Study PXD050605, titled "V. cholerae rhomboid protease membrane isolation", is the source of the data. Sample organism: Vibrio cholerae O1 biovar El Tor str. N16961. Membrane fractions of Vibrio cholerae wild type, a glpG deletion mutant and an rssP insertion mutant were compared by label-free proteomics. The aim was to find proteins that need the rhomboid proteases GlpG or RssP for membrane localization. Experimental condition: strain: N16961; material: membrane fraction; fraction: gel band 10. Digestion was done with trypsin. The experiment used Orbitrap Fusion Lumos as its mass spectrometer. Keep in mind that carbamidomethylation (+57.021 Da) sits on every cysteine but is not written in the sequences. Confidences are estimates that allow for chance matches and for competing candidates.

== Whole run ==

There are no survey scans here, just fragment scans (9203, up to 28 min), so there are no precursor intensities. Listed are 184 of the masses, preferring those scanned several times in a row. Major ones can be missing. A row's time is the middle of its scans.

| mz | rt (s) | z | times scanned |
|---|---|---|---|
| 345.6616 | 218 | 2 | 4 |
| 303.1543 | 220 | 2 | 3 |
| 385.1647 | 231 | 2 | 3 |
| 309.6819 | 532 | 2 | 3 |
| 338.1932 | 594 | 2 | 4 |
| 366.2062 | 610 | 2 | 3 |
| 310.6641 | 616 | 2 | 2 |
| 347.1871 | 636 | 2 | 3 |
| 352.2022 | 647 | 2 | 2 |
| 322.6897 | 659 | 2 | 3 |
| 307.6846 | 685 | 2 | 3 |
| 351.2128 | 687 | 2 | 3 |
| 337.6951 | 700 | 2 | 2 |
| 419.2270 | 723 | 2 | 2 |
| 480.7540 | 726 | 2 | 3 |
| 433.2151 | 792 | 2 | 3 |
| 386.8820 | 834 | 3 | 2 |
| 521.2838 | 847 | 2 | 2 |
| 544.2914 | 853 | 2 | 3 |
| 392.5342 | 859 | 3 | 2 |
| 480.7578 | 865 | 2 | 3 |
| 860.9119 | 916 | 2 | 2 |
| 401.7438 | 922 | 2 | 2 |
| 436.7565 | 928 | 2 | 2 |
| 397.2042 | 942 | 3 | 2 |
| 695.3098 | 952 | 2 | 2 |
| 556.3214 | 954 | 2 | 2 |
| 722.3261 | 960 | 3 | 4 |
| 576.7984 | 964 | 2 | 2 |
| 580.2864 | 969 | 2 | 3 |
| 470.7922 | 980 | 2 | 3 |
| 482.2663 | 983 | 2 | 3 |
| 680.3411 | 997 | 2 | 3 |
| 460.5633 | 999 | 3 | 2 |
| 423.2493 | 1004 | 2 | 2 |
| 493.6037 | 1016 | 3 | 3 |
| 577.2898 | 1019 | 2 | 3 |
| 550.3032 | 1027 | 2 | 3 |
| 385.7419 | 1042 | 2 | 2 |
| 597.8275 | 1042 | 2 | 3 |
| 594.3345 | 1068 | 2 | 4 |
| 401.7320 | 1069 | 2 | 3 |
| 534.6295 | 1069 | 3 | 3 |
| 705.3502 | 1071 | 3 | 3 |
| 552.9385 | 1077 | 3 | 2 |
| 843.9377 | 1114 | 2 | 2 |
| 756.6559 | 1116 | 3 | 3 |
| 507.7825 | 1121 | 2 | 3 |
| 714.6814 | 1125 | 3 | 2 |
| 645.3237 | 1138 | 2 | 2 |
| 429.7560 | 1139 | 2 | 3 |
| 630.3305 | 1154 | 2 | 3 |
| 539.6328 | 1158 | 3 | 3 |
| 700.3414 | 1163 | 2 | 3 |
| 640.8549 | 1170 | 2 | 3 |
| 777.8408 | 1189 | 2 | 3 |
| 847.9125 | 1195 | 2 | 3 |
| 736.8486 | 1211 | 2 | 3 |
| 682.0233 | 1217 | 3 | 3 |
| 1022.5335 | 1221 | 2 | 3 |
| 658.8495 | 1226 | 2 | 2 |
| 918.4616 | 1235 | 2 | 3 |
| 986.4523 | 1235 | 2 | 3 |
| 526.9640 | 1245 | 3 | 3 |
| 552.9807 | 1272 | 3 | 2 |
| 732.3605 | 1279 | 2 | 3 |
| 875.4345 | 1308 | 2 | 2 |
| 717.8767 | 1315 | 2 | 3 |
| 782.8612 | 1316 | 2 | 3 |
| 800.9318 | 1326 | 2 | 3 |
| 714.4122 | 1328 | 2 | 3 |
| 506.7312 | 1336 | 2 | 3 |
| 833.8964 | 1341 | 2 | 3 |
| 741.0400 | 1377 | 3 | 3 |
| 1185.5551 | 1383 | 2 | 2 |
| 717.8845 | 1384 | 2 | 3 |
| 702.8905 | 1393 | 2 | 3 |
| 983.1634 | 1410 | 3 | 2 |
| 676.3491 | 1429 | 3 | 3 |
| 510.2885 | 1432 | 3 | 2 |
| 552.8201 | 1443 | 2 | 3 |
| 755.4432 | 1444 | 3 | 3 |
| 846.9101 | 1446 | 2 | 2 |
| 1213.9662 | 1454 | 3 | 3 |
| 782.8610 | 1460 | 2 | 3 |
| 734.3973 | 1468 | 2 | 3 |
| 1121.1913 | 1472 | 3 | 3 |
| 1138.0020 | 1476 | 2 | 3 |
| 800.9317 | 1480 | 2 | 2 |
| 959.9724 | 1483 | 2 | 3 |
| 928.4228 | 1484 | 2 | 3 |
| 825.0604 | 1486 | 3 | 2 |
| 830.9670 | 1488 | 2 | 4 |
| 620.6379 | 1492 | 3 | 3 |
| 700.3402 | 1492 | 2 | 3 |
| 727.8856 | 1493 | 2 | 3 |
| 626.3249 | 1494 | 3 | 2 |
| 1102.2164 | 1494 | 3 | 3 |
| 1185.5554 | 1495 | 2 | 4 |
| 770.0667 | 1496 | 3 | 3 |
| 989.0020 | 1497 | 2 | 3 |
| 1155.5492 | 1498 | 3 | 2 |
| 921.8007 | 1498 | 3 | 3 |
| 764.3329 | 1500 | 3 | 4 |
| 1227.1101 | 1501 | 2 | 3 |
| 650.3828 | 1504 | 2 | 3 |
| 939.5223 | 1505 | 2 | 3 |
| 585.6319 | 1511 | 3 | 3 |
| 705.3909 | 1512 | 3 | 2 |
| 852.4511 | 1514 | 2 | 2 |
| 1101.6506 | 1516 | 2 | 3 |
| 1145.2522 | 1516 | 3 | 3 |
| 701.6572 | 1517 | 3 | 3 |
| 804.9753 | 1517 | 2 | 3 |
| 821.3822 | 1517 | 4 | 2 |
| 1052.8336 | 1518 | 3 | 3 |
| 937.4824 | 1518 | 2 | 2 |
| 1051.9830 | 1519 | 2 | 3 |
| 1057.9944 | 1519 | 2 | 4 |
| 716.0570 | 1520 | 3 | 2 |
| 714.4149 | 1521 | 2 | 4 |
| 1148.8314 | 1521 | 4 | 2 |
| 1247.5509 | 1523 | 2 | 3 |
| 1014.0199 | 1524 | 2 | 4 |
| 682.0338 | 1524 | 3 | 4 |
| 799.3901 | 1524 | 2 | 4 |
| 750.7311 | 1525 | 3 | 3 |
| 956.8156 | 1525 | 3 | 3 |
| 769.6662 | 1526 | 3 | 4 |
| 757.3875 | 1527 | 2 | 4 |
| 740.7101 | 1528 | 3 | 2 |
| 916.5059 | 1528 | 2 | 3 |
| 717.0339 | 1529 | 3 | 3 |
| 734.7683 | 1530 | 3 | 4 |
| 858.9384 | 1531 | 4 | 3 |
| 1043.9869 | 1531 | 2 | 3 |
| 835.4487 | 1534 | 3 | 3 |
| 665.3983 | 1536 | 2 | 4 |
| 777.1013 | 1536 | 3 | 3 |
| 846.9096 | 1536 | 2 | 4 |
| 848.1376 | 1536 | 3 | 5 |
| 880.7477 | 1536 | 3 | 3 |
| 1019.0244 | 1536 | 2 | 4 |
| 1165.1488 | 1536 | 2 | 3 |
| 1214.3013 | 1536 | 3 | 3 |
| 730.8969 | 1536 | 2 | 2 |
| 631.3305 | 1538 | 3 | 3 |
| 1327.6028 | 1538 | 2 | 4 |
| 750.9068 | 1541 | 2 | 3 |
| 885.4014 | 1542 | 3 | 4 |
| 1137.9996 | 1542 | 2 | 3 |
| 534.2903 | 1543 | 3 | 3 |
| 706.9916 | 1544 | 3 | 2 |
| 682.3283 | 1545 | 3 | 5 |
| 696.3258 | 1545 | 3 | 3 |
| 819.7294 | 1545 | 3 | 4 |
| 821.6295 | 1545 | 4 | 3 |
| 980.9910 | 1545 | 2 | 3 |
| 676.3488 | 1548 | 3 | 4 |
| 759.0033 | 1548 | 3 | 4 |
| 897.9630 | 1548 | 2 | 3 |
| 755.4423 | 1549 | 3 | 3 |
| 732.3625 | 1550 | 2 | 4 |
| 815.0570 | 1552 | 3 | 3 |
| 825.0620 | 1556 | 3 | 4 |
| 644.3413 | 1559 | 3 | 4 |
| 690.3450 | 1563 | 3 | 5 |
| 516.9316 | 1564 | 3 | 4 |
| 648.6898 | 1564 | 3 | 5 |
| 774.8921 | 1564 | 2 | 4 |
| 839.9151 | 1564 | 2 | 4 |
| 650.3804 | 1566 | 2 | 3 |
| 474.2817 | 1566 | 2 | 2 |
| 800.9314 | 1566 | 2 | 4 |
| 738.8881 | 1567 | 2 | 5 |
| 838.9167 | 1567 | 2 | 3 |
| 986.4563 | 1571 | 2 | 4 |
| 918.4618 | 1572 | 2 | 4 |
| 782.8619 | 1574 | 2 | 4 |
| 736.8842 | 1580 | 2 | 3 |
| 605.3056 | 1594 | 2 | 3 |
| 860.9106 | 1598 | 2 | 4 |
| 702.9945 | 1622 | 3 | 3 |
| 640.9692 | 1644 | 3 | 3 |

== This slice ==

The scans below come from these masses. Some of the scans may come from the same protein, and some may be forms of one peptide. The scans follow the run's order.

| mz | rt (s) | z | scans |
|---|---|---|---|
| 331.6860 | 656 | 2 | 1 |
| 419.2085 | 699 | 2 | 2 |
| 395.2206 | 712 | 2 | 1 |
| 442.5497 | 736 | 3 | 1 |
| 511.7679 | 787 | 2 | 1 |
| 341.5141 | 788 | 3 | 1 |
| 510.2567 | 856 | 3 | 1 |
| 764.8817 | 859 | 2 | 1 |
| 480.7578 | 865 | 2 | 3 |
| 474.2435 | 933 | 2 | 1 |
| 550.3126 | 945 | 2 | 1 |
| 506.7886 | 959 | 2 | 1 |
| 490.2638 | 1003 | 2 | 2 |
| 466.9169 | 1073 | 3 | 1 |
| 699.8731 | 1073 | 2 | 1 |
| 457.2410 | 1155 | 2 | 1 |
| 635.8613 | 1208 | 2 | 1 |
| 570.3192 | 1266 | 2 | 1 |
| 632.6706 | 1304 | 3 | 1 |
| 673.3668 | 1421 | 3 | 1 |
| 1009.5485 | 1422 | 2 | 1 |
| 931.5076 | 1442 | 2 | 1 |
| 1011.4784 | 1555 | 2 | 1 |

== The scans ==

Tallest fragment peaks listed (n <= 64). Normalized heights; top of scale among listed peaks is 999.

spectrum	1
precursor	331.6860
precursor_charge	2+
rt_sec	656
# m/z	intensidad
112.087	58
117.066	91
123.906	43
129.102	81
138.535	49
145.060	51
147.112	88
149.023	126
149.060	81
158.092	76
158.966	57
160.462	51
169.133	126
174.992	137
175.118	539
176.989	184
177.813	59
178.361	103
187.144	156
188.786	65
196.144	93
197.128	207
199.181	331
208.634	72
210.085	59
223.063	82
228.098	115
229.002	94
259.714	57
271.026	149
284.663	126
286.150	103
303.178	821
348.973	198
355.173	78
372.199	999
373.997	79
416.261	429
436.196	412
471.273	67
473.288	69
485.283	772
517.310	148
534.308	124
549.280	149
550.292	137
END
Peptide: unidentified

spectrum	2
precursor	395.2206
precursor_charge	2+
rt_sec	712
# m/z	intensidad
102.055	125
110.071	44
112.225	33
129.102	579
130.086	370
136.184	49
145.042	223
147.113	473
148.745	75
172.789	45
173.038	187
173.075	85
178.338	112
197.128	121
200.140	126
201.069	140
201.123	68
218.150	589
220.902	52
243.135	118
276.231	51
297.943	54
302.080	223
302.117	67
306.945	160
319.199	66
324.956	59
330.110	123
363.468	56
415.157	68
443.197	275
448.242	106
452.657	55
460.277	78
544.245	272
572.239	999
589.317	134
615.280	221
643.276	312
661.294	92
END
Peptide: ISELEAK (confidence 0.30); alternatively LSELEAK (confidence 0.30); alternatively TLDEIAK (confidence 0.20)
Fragment ions (first sequence): y2 (218.15) | y1-H2O (129.10) | y1 (147.11) | y1-NH3 (130.09) | y5 (589.32) | y2-H2O (200.14) | imm(E) (102.06) | y4 (460.28) | b2 (201.12)

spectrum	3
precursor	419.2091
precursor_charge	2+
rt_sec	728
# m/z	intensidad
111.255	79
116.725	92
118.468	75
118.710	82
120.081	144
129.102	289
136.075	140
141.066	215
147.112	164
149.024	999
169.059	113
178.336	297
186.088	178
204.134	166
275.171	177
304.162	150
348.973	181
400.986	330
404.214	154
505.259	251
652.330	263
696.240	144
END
Peptide: ANFTEAGK (confidence 0.99)
Fragment ions: y1-H2O (129.10) | y6 (652.33) | y5 (505.26) | b2 (186.09) | y3 (275.17) | y2 (204.13) | y1 (147.11) | y4 (404.21) | imm(F) (120.08) | b2-NH3 (169.06)

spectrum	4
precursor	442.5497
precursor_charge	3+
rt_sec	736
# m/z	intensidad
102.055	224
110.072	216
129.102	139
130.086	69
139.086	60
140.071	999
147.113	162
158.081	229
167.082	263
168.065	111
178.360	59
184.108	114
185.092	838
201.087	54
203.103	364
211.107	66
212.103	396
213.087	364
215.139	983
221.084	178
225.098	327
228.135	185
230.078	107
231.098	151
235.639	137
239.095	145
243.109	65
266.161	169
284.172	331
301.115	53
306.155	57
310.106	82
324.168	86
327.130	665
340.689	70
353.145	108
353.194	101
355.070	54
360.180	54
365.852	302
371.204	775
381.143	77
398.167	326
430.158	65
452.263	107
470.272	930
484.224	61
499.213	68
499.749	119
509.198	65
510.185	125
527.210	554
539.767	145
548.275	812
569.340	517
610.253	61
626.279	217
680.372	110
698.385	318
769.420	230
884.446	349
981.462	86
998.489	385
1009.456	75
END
Peptide: ETPNDAEVVSHK (confidence 0.99)
Fragment ions: y4 (470.27) | y10 2+ (548.28) | y3 (371.20) | int PND (327.13) | int PNDAE (527.21) | y5 (569.34) | int PN (212.10) | y9 (998.49) | b2-H2O (213.09) | a2 (203.10) | y8 (884.45) | y2 (284.17) | int SH (225.10) | int PNDA (398.17) | y6 (698.39) | y10 3+ (365.85) | y7 (769.42) | a1 (102.06) | int PNDAEV (626.28) | imm(H) (110.07) | y2-H2O (266.16) | y1 (147.11) | b2 (231.10) | y10-NH3 2+ (539.77) | y1-H2O (129.10) | y4 2+ (235.64) | y9 2+ (499.75) | int PN-CO (184.11) | y6-H2O (680.37) | int ND (230.08) | y4-H2O (452.26) | y3-H2O (353.19) | y9-NH3 (981.46) | int VSH (324.17) | y6-H2O 2+ (340.69) | y1-NH3 (130.09) | int NDAE (430.16) | b6-H2O (610.25) | int VSH-H2O (306.16) | int AE (201.09) | int NDA (301.12)

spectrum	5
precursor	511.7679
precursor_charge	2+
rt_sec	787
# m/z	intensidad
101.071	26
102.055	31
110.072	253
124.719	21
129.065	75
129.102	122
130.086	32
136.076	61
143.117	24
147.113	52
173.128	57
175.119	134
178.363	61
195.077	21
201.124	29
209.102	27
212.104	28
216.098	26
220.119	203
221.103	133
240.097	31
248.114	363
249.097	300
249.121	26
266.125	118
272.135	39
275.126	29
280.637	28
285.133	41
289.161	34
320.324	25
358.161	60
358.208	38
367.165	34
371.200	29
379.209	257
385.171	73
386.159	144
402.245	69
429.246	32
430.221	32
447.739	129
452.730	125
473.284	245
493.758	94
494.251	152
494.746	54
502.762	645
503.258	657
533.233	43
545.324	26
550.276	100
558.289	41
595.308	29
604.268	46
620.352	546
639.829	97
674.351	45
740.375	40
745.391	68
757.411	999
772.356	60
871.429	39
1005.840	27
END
Peptide: QHHFALNR (confidence 0.99)
Fragment ions: y6 (757.41) | precursor-NH3 2+ (503.26) | precursor-H2O 2+ (502.76) | y5 (620.35) | b2-H2O (248.11) | b2-NH3 (249.10) | y6 2+ (379.21) | imm(H) (110.07) | y4 (473.28) | b3-NH3 (386.16) | y1 (175.12) | y7 2+ (447.74) | b2 (266.13) | b3-H2O (385.17) | y3 (402.25) | b5-NH3 (604.27) | int HF (285.13) | y2-NH3 (272.14) | y2 (289.16) | int HH (275.13) | a1 (101.07)

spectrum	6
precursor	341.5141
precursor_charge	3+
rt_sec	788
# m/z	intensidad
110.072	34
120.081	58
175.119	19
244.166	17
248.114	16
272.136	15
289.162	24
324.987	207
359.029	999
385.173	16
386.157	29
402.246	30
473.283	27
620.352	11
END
The same neutral mass as scan 5, in a different charge state and at about the same time. Recurring here: that scan's y1, y2, y3, y4 and y5.
Peptide: QHHFALNR (confidence 0.99)
Fragment ions: imm(F) (120.08) | imm(H) (110.07) | y3 (402.25) | b3-NH3 (386.16) | y4 (473.28) | y2 (289.16) | y1 (175.12) | b2-H2O (248.11) | b3-H2O (385.17) | y2-NH3 (272.14) | y5 (620.35)

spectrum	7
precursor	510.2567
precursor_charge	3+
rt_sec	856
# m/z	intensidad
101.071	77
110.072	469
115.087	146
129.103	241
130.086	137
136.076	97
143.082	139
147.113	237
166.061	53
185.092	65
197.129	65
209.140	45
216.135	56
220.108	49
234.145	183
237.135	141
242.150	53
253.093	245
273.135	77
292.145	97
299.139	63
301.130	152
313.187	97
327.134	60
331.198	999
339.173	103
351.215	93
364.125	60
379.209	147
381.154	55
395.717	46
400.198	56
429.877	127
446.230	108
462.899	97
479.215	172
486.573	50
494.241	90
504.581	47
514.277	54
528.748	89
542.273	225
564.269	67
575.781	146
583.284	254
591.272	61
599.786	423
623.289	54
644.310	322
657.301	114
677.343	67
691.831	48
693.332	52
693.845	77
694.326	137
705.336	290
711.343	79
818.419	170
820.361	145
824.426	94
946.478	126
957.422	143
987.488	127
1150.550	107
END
Peptide: AAVHYYLQHDPSK (confidence 0.99)
Fragment ions: y3 (331.20) | imm(H) (110.07) | b10 2+ (599.79) | y10 2+ (644.31) | b6 (705.34) | y5 (583.28) | int HD (253.09) | y1-H2O (129.10) | y1 (147.11) | b5 (542.27) | y2 (234.15) | b7 (818.42) | int HY (301.13) | b4 (379.21) | y9 2+ (575.78) | a2 (115.09) | int VH (237.14) | b2 (143.08) | y1-NH3 (130.09) | y8 (987.49) | y10 3+ (429.88) | b8 (946.48) | y4 (446.23) | y9 (1150.55) | y3-H2O (313.19) | y5 2+ (292.15) | y11 3+ (462.90) | imm(Y) (136.08) | y7 (824.43) | a4 (351.22) | y6 (711.34) | int HY-CO (273.14) | imm(Q) (101.07) | y11 2+ (693.85) | a6 (677.34) | int PS (185.09) | int YY-CO (299.14) | b10-NH3 2+ (591.27) | int YY (327.13) | y2-H2O (216.14) | int VHY (400.20) | int QHD (381.15) | a5 (514.28) | b3 (242.15) | y6-H2O (693.33) | b12 2+ (691.83) | precursor-NH3 3+ (504.58) | int VH-CO (209.14)

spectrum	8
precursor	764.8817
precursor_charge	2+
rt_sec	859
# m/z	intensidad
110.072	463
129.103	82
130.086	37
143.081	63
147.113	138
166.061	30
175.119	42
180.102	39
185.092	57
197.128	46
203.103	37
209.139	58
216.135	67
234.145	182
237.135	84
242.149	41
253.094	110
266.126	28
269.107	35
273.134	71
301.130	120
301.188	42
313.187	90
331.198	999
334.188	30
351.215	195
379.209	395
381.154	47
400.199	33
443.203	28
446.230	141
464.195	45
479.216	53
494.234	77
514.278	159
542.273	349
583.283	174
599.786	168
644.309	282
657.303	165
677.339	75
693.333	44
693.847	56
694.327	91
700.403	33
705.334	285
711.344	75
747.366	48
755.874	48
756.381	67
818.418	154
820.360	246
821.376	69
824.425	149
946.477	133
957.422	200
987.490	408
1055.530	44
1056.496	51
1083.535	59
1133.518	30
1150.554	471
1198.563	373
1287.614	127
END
Same neutral mass as scan 7, in a different charge state and at about the same time. Shared peaks include scan 7's y4, y5, y6, y7, y8, y9, y10 2+ and y11 2+.
Peptide: AAVHYYLQHDPSK (confidence 0.99)
Fragment ions: y3 (331.20) | y9 (1150.55) | imm(H) (110.07) | y8 (987.49) | b4 (379.21) | b10 (1198.56) | b5 (542.27) | b6 (705.33) | y10 2+ (644.31) | a4 (351.22) | y2 (234.15) | y5 (583.28) | b10 2+ (599.79) | a5 (514.28) | b7 (818.42) | y7 (824.43) | y4 (446.23) | y1 (147.11) | b8 (946.48) | y10 (1287.61) | int HY (301.13) | int HD (253.09) | y3-H2O (313.19) | int VH (237.14) | y1-H2O (129.10) | int LQHD (494.23) | a6 (677.34) | y6 (711.34) | int HY-CO (273.13) | precursor-H2O 2+ isotope (756.38) | y2-H2O (216.14) | b2 (143.08) | b9 (1083.54) | int VH-CO (209.14) | int PS (185.09) | y11 2+ (693.85) | precursor-H2O 2+ (755.87) | int QHD (381.15) | int HYY (464.20) | y6-H2O (693.33) | b3 (242.15) | y1-NH3 (130.09) | int VHY (400.20) | y9-NH3 (1133.52) | int QH (266.13)

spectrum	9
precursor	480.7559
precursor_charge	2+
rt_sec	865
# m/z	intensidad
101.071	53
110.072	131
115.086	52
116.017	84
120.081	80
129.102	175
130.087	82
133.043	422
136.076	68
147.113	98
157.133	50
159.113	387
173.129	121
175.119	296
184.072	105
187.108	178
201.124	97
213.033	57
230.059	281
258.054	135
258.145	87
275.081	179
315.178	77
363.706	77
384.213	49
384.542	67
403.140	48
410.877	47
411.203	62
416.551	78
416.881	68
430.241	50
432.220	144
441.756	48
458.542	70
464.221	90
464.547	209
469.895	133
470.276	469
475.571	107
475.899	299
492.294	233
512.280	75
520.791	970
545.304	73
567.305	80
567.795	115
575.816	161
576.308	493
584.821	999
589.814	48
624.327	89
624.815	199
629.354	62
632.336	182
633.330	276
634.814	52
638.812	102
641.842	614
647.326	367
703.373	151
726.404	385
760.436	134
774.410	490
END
Peptide: SVAASLGAER (confidence 0.90)
Fragment ions: y8 (774.41) | a2 (159.11) | y1 (175.12) | y6 (632.34) | b2 (187.11) | y7 (703.37) | y4 (432.22) | b3 (258.15) | y5 (545.30)
Likely also present: CNQTGRPHGFLR (3+, m/z 481.57): b2 (275.08) | b3 (403.14) | y4 (492.29) | y5 (629.35) | y6 (726.40)

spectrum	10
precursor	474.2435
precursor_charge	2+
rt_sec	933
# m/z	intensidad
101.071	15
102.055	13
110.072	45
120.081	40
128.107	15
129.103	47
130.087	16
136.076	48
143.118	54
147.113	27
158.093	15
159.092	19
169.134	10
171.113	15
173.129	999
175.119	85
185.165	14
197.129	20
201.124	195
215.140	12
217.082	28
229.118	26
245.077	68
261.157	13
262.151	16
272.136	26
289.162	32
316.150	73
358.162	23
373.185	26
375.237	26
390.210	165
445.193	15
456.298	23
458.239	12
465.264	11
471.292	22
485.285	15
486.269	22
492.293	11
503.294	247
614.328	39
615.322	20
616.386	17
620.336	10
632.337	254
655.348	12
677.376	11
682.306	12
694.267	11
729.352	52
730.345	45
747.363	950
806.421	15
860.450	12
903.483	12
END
Peptide: SLDELTNR (confidence 0.99)
Fragment ions: a2 (173.13) | y6 (747.36) | y5 (632.34) | y4 (503.29) | b2 (201.12) | y3 (390.21) | y1 (175.12) | b3 (316.15) | int DE (245.08) | y6-H2O (729.35) | y5-H2O (614.33) | y2 (289.16) | int DE-CO (217.08) | y2-NH3 (272.14) | y3-NH3 (373.19) | int LD (229.12) | int LDE (358.16) | y4-NH3 (486.27) | int LT-H2O (197.13) | y1-NH3 (158.09) | b4 (445.19) | y4-H2O (485.29) | imm(E) (102.06) | y7 (860.45) | int LT (215.14)

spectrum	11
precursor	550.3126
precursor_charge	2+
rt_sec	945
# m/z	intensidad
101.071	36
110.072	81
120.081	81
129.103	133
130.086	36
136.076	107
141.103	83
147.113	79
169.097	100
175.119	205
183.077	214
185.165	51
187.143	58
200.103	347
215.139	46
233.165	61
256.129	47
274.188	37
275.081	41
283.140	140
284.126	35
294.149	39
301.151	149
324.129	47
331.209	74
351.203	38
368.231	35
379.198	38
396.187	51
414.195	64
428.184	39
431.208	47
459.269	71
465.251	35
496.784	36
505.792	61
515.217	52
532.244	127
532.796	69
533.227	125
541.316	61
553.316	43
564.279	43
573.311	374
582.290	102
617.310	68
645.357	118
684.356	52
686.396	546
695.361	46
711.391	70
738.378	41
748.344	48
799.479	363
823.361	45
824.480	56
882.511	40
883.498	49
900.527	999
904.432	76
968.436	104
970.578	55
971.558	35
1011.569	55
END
Peptide: AQTLLNQGVR (confidence 0.99)
Fragment ions: y8 (900.53) | y6 (686.40) | y5 (573.31) | y7 (799.48) | b2 (200.10) | b2-NH3 (183.08) | y1 (175.12) | b3 (301.15) | b3-H2O (283.14) | y3 (331.21) | y4 (459.27) | y9-H2O 2+ (505.79) | int TL-CO (187.14) | y8-NH3 (883.50) | int TL (215.14) | y8-H2O (882.51) | y2 (274.19) | imm(Q) (101.07) | b3-NH3 (284.13)

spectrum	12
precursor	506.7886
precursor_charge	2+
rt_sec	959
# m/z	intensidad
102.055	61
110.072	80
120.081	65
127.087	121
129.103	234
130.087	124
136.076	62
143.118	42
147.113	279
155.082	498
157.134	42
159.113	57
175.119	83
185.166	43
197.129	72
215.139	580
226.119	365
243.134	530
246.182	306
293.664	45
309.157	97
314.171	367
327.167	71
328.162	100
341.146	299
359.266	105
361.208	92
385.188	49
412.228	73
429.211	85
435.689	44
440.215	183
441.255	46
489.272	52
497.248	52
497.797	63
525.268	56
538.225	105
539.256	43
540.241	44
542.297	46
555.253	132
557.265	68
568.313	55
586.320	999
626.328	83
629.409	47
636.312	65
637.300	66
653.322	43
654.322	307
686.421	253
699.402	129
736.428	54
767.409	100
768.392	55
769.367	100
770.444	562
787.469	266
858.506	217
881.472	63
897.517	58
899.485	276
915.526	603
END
Peptide: IEALPQDVK (confidence 0.99)
Fragment ions: y5 (586.32) | a2 (215.14) | y7 (770.44) | b2 (243.13) | b3 (314.17) | int PQ (226.12) | y2 (246.18) | int PQD (341.15) | y1 (147.11) | y8 (899.49) | y1-H2O (129.10) | int PQDV (440.22) | y6 (699.40) | y1-NH3 (130.09) | y3 (361.21) | y8-H2O (881.47) | imm(E) (102.06) | y5-H2O (568.31) | y4 (489.27) | y5 2+ (293.66)

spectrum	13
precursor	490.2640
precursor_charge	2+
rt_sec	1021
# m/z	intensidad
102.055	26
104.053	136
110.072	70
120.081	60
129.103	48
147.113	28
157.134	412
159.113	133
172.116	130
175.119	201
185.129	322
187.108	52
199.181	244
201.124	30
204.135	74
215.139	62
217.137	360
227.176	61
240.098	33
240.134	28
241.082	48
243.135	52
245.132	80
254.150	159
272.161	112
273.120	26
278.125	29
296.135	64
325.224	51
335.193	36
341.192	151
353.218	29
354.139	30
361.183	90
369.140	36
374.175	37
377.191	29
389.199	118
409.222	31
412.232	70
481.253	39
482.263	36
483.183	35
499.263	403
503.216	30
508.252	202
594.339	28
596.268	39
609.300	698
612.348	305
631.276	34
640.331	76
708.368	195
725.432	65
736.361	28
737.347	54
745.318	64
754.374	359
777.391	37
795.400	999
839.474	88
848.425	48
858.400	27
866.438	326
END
Peptide: LASVTFADR (confidence 0.99)
Fragment ions: y7 (795.40) | y5 (609.30) | a2 (157.13) | y8 (866.44) | b2 (185.13) | y4 (508.25) | y1 (175.12) | y6 (708.37) | b3-H2O (254.15) | int SV-CO (159.11) | y7-H2O 2+ (389.20) | b3 (272.16) | y3 (361.18) | imm(F) (120.08) | int SV (187.11) | y8-H2O (848.43) | y7-H2O (777.39) | int VT (201.12) | b4-H2O (353.22) | y2-NH3 (273.12)
Likely also present: MLEEQNLISAHGK (3+, m/z 490.59): y1 (147.11) | y2 (204.14) | b2 (245.13) | y3 (341.19) | b3 (374.18) | y4 (412.23) | y5 (499.26) | b4 (503.22) | y6 (612.35) | b5 (631.28) | y7 (725.43) | b6 (745.32) | y8 (839.47) | b7 (858.40)

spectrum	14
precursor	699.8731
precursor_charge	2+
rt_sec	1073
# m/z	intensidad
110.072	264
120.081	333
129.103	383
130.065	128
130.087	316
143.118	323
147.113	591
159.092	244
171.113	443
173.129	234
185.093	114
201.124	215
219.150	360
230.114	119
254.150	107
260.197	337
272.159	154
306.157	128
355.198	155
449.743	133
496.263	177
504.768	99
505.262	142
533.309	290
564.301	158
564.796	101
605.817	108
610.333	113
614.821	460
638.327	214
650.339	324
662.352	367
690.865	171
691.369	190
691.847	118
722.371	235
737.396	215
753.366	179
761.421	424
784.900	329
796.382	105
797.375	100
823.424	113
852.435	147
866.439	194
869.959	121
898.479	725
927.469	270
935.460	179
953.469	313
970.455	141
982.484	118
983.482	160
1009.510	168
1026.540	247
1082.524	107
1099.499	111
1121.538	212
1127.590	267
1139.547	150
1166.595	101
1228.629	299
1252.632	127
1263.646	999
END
Peptide: VATTQHVESWLK (confidence 0.99)
Fragment ions: y7 (898.48) | y1 (147.11) | y10 2+ (614.82) | b2 (171.11) | y6 (761.42) | y1-H2O (129.10) | y5 (662.35) | y2 (260.20) | y11 2+ (650.34) | a2 (143.12) | y1-NH3 (130.09) | b9 (953.47) | y10 (1228.63) | y4 (533.31) | y9 (1127.59) | imm(H) (110.07) | y8 (1026.54) | imm(W) (159.09) | b7 (737.40) | b6 (638.33) | b10-H2O (1121.54) | b8 (866.44) | precursor-H2O 2+ isotope (691.37) | b9-H2O (935.46) | precursor-H2O 2+ (690.87) | y8-NH3 (1009.51) | y9 2+ (564.30) | b4-H2O (355.20) | b3 (272.16) | b10 (1139.55) | y8-NH3 2+ (505.26) | y7 2+ (449.74) | b11 (1252.63) | int TQ (230.11) | a6 (610.33) | y10-H2O 2+ (605.82) | b3-H2O (254.15) | y8-H2O 2+ (504.77)
Likely also present: VTVEM[Oxidation]TPYDLSK (2+, m/z 699.84): b2 (201.12) | y6 (722.37) | y7 (823.42) | y8 (970.46) | y9 (1099.50)

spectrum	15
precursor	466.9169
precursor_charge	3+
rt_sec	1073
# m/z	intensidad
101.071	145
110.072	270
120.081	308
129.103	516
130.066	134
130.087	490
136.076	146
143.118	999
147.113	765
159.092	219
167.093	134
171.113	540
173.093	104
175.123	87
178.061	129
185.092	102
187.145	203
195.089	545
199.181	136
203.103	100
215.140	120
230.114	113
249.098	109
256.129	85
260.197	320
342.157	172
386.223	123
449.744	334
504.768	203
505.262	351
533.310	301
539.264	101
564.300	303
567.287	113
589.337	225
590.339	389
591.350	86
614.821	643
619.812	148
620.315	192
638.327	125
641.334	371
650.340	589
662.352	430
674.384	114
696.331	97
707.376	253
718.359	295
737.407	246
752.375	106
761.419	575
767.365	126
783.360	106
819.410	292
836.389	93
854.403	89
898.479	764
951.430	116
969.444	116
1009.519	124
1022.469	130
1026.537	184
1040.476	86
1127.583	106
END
The same neutral mass as scan 14, at another charge and at about the same time. Recurring here: that scan's y6, y7, y7 2+, y8, y9, y9 2+, y10 2+ and y11 2+.
Peptide: VATTQHVESWLK (confidence 0.99)
Fragment ions: a2 (143.12) | y1 (147.11) | y7 (898.48) | y10 2+ (614.82) | y11 2+ (650.34) | y6 (761.42) | b2 (171.11) | y1-H2O (129.10) | y1-NH3 (130.09) | y5 (662.35) | y11-H2O 2+ (641.33) | y8-NH3 2+ (505.26) | y7 2+ (449.74) | y2 (260.20) | y9 2+ (564.30) | y4 (533.31) | imm(H) (110.07) | imm(W) (159.09) | y8-H2O 2+ (504.77) | b6-H2O (620.32) | y8 (1026.54) | imm(Q) (101.07) | b6 (638.33) | y8-NH3 (1009.52) | int TQ (230.11) | y9 (1127.58) | int AT (173.09) | int TT-H2O (185.09) | int TT (203.10)

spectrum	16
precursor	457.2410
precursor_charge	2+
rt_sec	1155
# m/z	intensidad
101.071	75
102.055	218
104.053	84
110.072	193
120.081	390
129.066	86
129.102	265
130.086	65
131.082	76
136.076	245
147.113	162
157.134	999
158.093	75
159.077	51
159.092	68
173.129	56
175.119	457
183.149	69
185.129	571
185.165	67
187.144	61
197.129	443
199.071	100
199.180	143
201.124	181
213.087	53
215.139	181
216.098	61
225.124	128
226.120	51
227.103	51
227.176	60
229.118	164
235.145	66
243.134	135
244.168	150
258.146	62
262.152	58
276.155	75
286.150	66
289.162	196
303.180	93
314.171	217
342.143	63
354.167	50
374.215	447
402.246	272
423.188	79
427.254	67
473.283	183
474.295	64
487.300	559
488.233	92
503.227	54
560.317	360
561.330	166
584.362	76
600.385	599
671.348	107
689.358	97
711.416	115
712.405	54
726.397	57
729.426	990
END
Peptide: [Gln->pyro-Glu]-QIESALNR (confidence 0.99)
Fragment ions: y1 (175.12) | a2 (197.13) | y5 (560.32) | y3 (402.25) | imm(E) (102.06) | y2 (289.16) | y4 (473.28) | b2 (225.12) | y6-H2O (671.35) | y6 (689.36) | b4-H2O (423.19) | imm(Q) (101.07) | y1-NH3 (158.09) | b3 (354.17)
Likely also present: ALELLAQR (2+, m/z 457.28): b2 (185.13) | y2 (303.18) | b3 (314.17) | y3 (374.22) | b4 (427.25) | y4 (487.30) | y5 (600.39) | y6 (729.43)

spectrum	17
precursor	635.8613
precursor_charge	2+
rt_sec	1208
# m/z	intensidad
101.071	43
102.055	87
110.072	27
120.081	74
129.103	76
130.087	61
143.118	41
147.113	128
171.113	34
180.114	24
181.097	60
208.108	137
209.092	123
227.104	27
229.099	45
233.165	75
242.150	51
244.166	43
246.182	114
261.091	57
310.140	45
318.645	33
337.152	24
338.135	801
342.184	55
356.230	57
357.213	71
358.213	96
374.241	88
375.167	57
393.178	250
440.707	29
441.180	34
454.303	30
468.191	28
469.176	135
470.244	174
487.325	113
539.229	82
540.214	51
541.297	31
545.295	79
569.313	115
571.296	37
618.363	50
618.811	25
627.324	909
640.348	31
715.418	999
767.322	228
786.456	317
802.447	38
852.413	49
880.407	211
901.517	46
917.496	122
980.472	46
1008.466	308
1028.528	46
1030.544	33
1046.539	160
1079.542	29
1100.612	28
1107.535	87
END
Peptide: AVAQVNSFPLPK (confidence 0.90)
Fragment ions: y1 (147.11) | y1-H2O (129.10) | imm(F) (120.08) | y1-NH3 (130.09) | b3 (242.15) | y8 (901.52) | y2 (244.17) | imm(Q) (101.07) | a2 (143.12) | y7 (802.45) | b2 (171.11) | y4 (454.30) | y10 (1100.61)
Likely also present: QPEMAPMLQVK (2+, m/z 636.33): y2 (246.18) | y3 (374.24) | y4 (487.33) | y5 (618.36) | y6 (715.42) | y7 (786.46) | y8 (917.50) | y9 (1046.54)

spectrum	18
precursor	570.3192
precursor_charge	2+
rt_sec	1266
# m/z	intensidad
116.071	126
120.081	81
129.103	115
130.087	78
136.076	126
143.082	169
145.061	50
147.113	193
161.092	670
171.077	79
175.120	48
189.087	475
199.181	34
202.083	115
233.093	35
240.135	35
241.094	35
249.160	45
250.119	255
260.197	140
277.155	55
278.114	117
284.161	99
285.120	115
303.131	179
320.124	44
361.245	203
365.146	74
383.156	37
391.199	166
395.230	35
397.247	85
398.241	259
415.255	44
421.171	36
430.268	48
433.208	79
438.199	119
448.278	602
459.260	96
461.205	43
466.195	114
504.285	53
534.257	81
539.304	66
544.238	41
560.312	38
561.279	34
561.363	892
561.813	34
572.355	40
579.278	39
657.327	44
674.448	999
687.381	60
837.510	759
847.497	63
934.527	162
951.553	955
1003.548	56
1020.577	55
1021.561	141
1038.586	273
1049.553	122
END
Peptide: TSNYLLSTLK (confidence 0.99)
Fragment ions: y6 (674.45) | y8 (951.55) | y5 (561.36) | y7 (837.51) | a2 (161.09) | y4 (448.28) | b2 (189.09) | y9 (1038.59) | int NY-CO (250.12) | y3 (361.25) | y1 (147.11) | b3 (303.13) | int NYL (391.20) | y8-NH3 (934.53) | y9-NH3 (1021.56) | y2 (260.20) | imm(Y) (136.08) | a4 (438.20) | int NY (278.11) | int SN (202.08) | y1-H2O (129.10) | b3-H2O (285.12) | b4 (466.20) | b2-H2O (171.08) | y1-NH3 (130.09) | int SNY (365.15) | int YL (277.16) | y9-H2O (1020.58) | int NYLL (504.29) | y4-H2O (430.27) | int YL-CO (249.16) | int LLST (415.26) | b5 (579.28)

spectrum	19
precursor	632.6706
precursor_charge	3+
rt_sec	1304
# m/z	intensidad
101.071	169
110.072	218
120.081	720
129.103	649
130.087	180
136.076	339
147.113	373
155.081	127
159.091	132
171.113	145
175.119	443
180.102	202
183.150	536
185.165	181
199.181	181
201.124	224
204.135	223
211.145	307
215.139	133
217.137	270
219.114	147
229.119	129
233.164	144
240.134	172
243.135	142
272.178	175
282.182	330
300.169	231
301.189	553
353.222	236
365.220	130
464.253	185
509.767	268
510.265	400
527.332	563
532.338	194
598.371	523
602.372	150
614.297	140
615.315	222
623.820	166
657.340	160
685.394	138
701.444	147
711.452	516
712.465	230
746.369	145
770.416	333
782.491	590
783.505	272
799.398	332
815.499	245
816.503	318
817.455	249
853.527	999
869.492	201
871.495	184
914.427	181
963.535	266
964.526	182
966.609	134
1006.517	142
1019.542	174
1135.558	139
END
Peptide: unidentified

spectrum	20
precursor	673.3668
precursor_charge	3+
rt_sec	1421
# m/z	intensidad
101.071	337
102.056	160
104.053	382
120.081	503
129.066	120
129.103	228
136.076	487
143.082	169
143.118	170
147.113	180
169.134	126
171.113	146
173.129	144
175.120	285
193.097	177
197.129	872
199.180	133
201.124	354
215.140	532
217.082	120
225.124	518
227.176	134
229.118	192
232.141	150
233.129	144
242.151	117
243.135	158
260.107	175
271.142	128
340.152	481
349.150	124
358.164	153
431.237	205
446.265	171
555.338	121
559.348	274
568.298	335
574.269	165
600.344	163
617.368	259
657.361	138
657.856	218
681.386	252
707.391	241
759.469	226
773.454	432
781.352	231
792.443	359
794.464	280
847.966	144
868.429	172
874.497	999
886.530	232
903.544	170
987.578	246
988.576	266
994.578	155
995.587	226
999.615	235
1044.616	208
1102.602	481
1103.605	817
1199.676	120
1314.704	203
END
Peptide: AAQIDLAQYGITGVTELVR (confidence 0.90)
Fragment ions: y8 (874.50) | imm(Y) (136.08) | y7 (773.45) | imm(Q) (101.07) | y1 (175.12) | y9 isotope (988.58) | y5 (617.37) | y9 (987.58) | y10 (1044.62) | b2 (143.08) | y5-NH3 (600.34) | imm(E) (102.06) | b3 (271.14) | int QYG (349.15)

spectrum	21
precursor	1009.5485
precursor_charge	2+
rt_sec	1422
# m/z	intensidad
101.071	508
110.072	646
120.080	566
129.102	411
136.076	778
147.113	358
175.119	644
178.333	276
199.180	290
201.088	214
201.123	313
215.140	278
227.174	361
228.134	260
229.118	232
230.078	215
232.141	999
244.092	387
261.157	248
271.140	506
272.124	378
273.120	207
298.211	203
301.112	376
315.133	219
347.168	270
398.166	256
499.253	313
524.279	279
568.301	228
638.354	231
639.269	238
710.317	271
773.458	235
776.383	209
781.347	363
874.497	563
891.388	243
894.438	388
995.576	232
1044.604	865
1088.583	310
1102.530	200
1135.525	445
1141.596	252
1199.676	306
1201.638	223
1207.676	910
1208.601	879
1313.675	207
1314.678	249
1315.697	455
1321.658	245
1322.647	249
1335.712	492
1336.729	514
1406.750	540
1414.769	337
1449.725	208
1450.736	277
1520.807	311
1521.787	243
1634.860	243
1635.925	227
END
The same neutral mass as scan 20, at another charge and at about the same time. The peaks in common include that scan's b3, y1, y7, y8 and y10.
Peptide: AAQIDLAQYGITGVTELVR (confidence 0.99)
Fragment ions: y11 (1207.68) | y10 (1044.60) | imm(Y) (136.08) | y1 (175.12) | y8 (874.50) | y13 (1406.75) | imm(Q) (101.07) | b3 (271.14) | y12 (1335.71) | b5 (499.25) | y15 (1634.86) | y7 (773.46)

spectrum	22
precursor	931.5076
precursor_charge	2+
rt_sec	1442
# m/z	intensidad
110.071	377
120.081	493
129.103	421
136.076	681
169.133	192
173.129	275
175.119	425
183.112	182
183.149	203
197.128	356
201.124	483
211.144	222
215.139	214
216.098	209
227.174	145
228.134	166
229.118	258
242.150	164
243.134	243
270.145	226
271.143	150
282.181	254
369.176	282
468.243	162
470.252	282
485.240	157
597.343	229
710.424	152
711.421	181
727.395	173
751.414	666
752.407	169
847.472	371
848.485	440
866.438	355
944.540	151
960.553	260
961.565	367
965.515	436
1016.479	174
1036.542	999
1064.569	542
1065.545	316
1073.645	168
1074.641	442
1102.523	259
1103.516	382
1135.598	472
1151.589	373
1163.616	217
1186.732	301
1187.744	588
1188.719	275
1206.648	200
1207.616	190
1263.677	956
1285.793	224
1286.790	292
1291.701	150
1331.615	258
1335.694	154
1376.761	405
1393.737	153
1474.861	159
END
Peptide: GVVTELGAVAVDTGIFTGR (confidence 0.99)
Fragment ions: y10 (1036.54) | y13 (1263.68) | y7 (751.41) | imm(F) (120.08) | y11 (1135.60) | y9 (965.52) | y1 (175.12) | a2 (129.10) | y14 (1376.76) | y8 (866.44) | y12 (1206.65) | b8 (727.40) | int GAV (228.13) | int LGA (242.15) | b5-H2O (468.24)

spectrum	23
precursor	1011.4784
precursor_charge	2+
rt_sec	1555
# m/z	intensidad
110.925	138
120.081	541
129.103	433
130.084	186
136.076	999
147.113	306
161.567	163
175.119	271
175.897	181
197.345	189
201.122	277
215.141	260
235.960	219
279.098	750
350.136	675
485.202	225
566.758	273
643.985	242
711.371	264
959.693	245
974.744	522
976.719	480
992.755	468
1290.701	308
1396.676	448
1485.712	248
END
Peptide: YDAYIDASLNWYADLTK (confidence 0.90)
Fragment ions: imm(Y) (136.08) | b2 (279.10) | b3 (350.14) | y12 (1396.68) | y1-H2O (129.10) | y1 (147.11) | y1-NH3 (130.08)

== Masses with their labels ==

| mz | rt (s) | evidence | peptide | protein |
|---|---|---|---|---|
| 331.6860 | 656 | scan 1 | no label | - |
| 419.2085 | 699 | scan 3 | ANFTEAGK | Transcriptional regulator, LysR family (Q9KM14) |
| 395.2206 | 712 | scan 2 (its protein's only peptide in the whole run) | ISELEAK (only a guess) | Phage tail tape measure protein lambda family (A0A655XUF3), if the peptide is right (rests on one peptide) |
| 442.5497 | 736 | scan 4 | ETPNDAEVVSHK | proS |
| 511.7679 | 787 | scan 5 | QHHFALNR | Uncharacterized protein (Q9KSV6) |
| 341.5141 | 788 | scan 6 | QHHFALNR | Uncharacterized protein (Q9KSV6) |
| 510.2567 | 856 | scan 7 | AAVHYYLQHDPSK | Uncharacterized protein (Q9KSV6) |
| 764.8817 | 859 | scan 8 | AAVHYYLQHDPSK | Uncharacterized protein (Q9KSV6) |
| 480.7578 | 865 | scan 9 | SVAASLGAER | HPt domain-containing protein (Q9KQG0) |
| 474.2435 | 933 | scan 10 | SLDELTNR | HPt domain-containing protein (Q9KQG0) |
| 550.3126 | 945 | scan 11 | AQTLLNQGVR | HPt domain-containing protein (Q9KQG0) |
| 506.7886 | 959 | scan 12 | IEALPQDVK | Transcriptional regulator, LysR family (Q9KM14) |
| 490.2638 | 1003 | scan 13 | LASVTFADR | Uncharacterized protein (Q9KSV6) |
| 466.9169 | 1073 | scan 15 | VATTQHVESWLK | Uncharacterized protein (Q9KSV6) |
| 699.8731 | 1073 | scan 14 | VATTQHVESWLK | Uncharacterized protein (Q9KSV6) |
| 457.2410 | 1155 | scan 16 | [Gln->pyro-Glu]-QIESALNR | Uncharacterized protein (Q9KSV6) |
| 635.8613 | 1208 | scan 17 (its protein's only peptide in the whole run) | AVAQVNSFPLPK | TolA protein (Q9KR10) (rests on one peptide) |
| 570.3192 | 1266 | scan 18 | TSNYLLSTLK | proS |
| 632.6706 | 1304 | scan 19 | no label | - |
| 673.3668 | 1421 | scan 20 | AAQIDLAQYGITGVTELVR | pckA |
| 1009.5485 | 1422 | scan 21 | AAQIDLAQYGITGVTELVR | pckA |
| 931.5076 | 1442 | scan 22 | GVVTELGAVAVDTGIFTGR | pckA |
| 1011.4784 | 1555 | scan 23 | YDAYIDASLNWYADLTK | Uncharacterized protein (Q9KSV6) |

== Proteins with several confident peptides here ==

- Scans 3 and 12: 2 peptides of Transcriptional regulator, LysR family (VC_A0575, Q9KM14). These scans cover residues 59-66 and 152-160 of its 295 residues.
- Scans 4 and 18: 2 peptides of Proline--tRNA ligase (proS, Q9KTM7). These scans cover residues 3-24 of its 571 residues.
- Scans 5, 6, 7, 8, 13, 14, 15, 16 and 23: 6 peptides of Uncharacterized protein (VC_1150, Q9KSV6). These scans cover residues 60-76, 97-129, 148-156 and 180-187 of its 201 residues.
- Scans 9, 10 and 11: 3 peptides of HPt domain-containing protein (VC_2038, Q9KQG0). These scans cover residues 2-11, 42-49 and 337-346 of its 404 residues.
- Scans 20, 21 and 22: 2 peptides of Phosphoenolpyruvate carboxykinase (ATP) (pckA, Q9KNK0). These scans cover residues 9-27 and 49-67 of its 542 residues.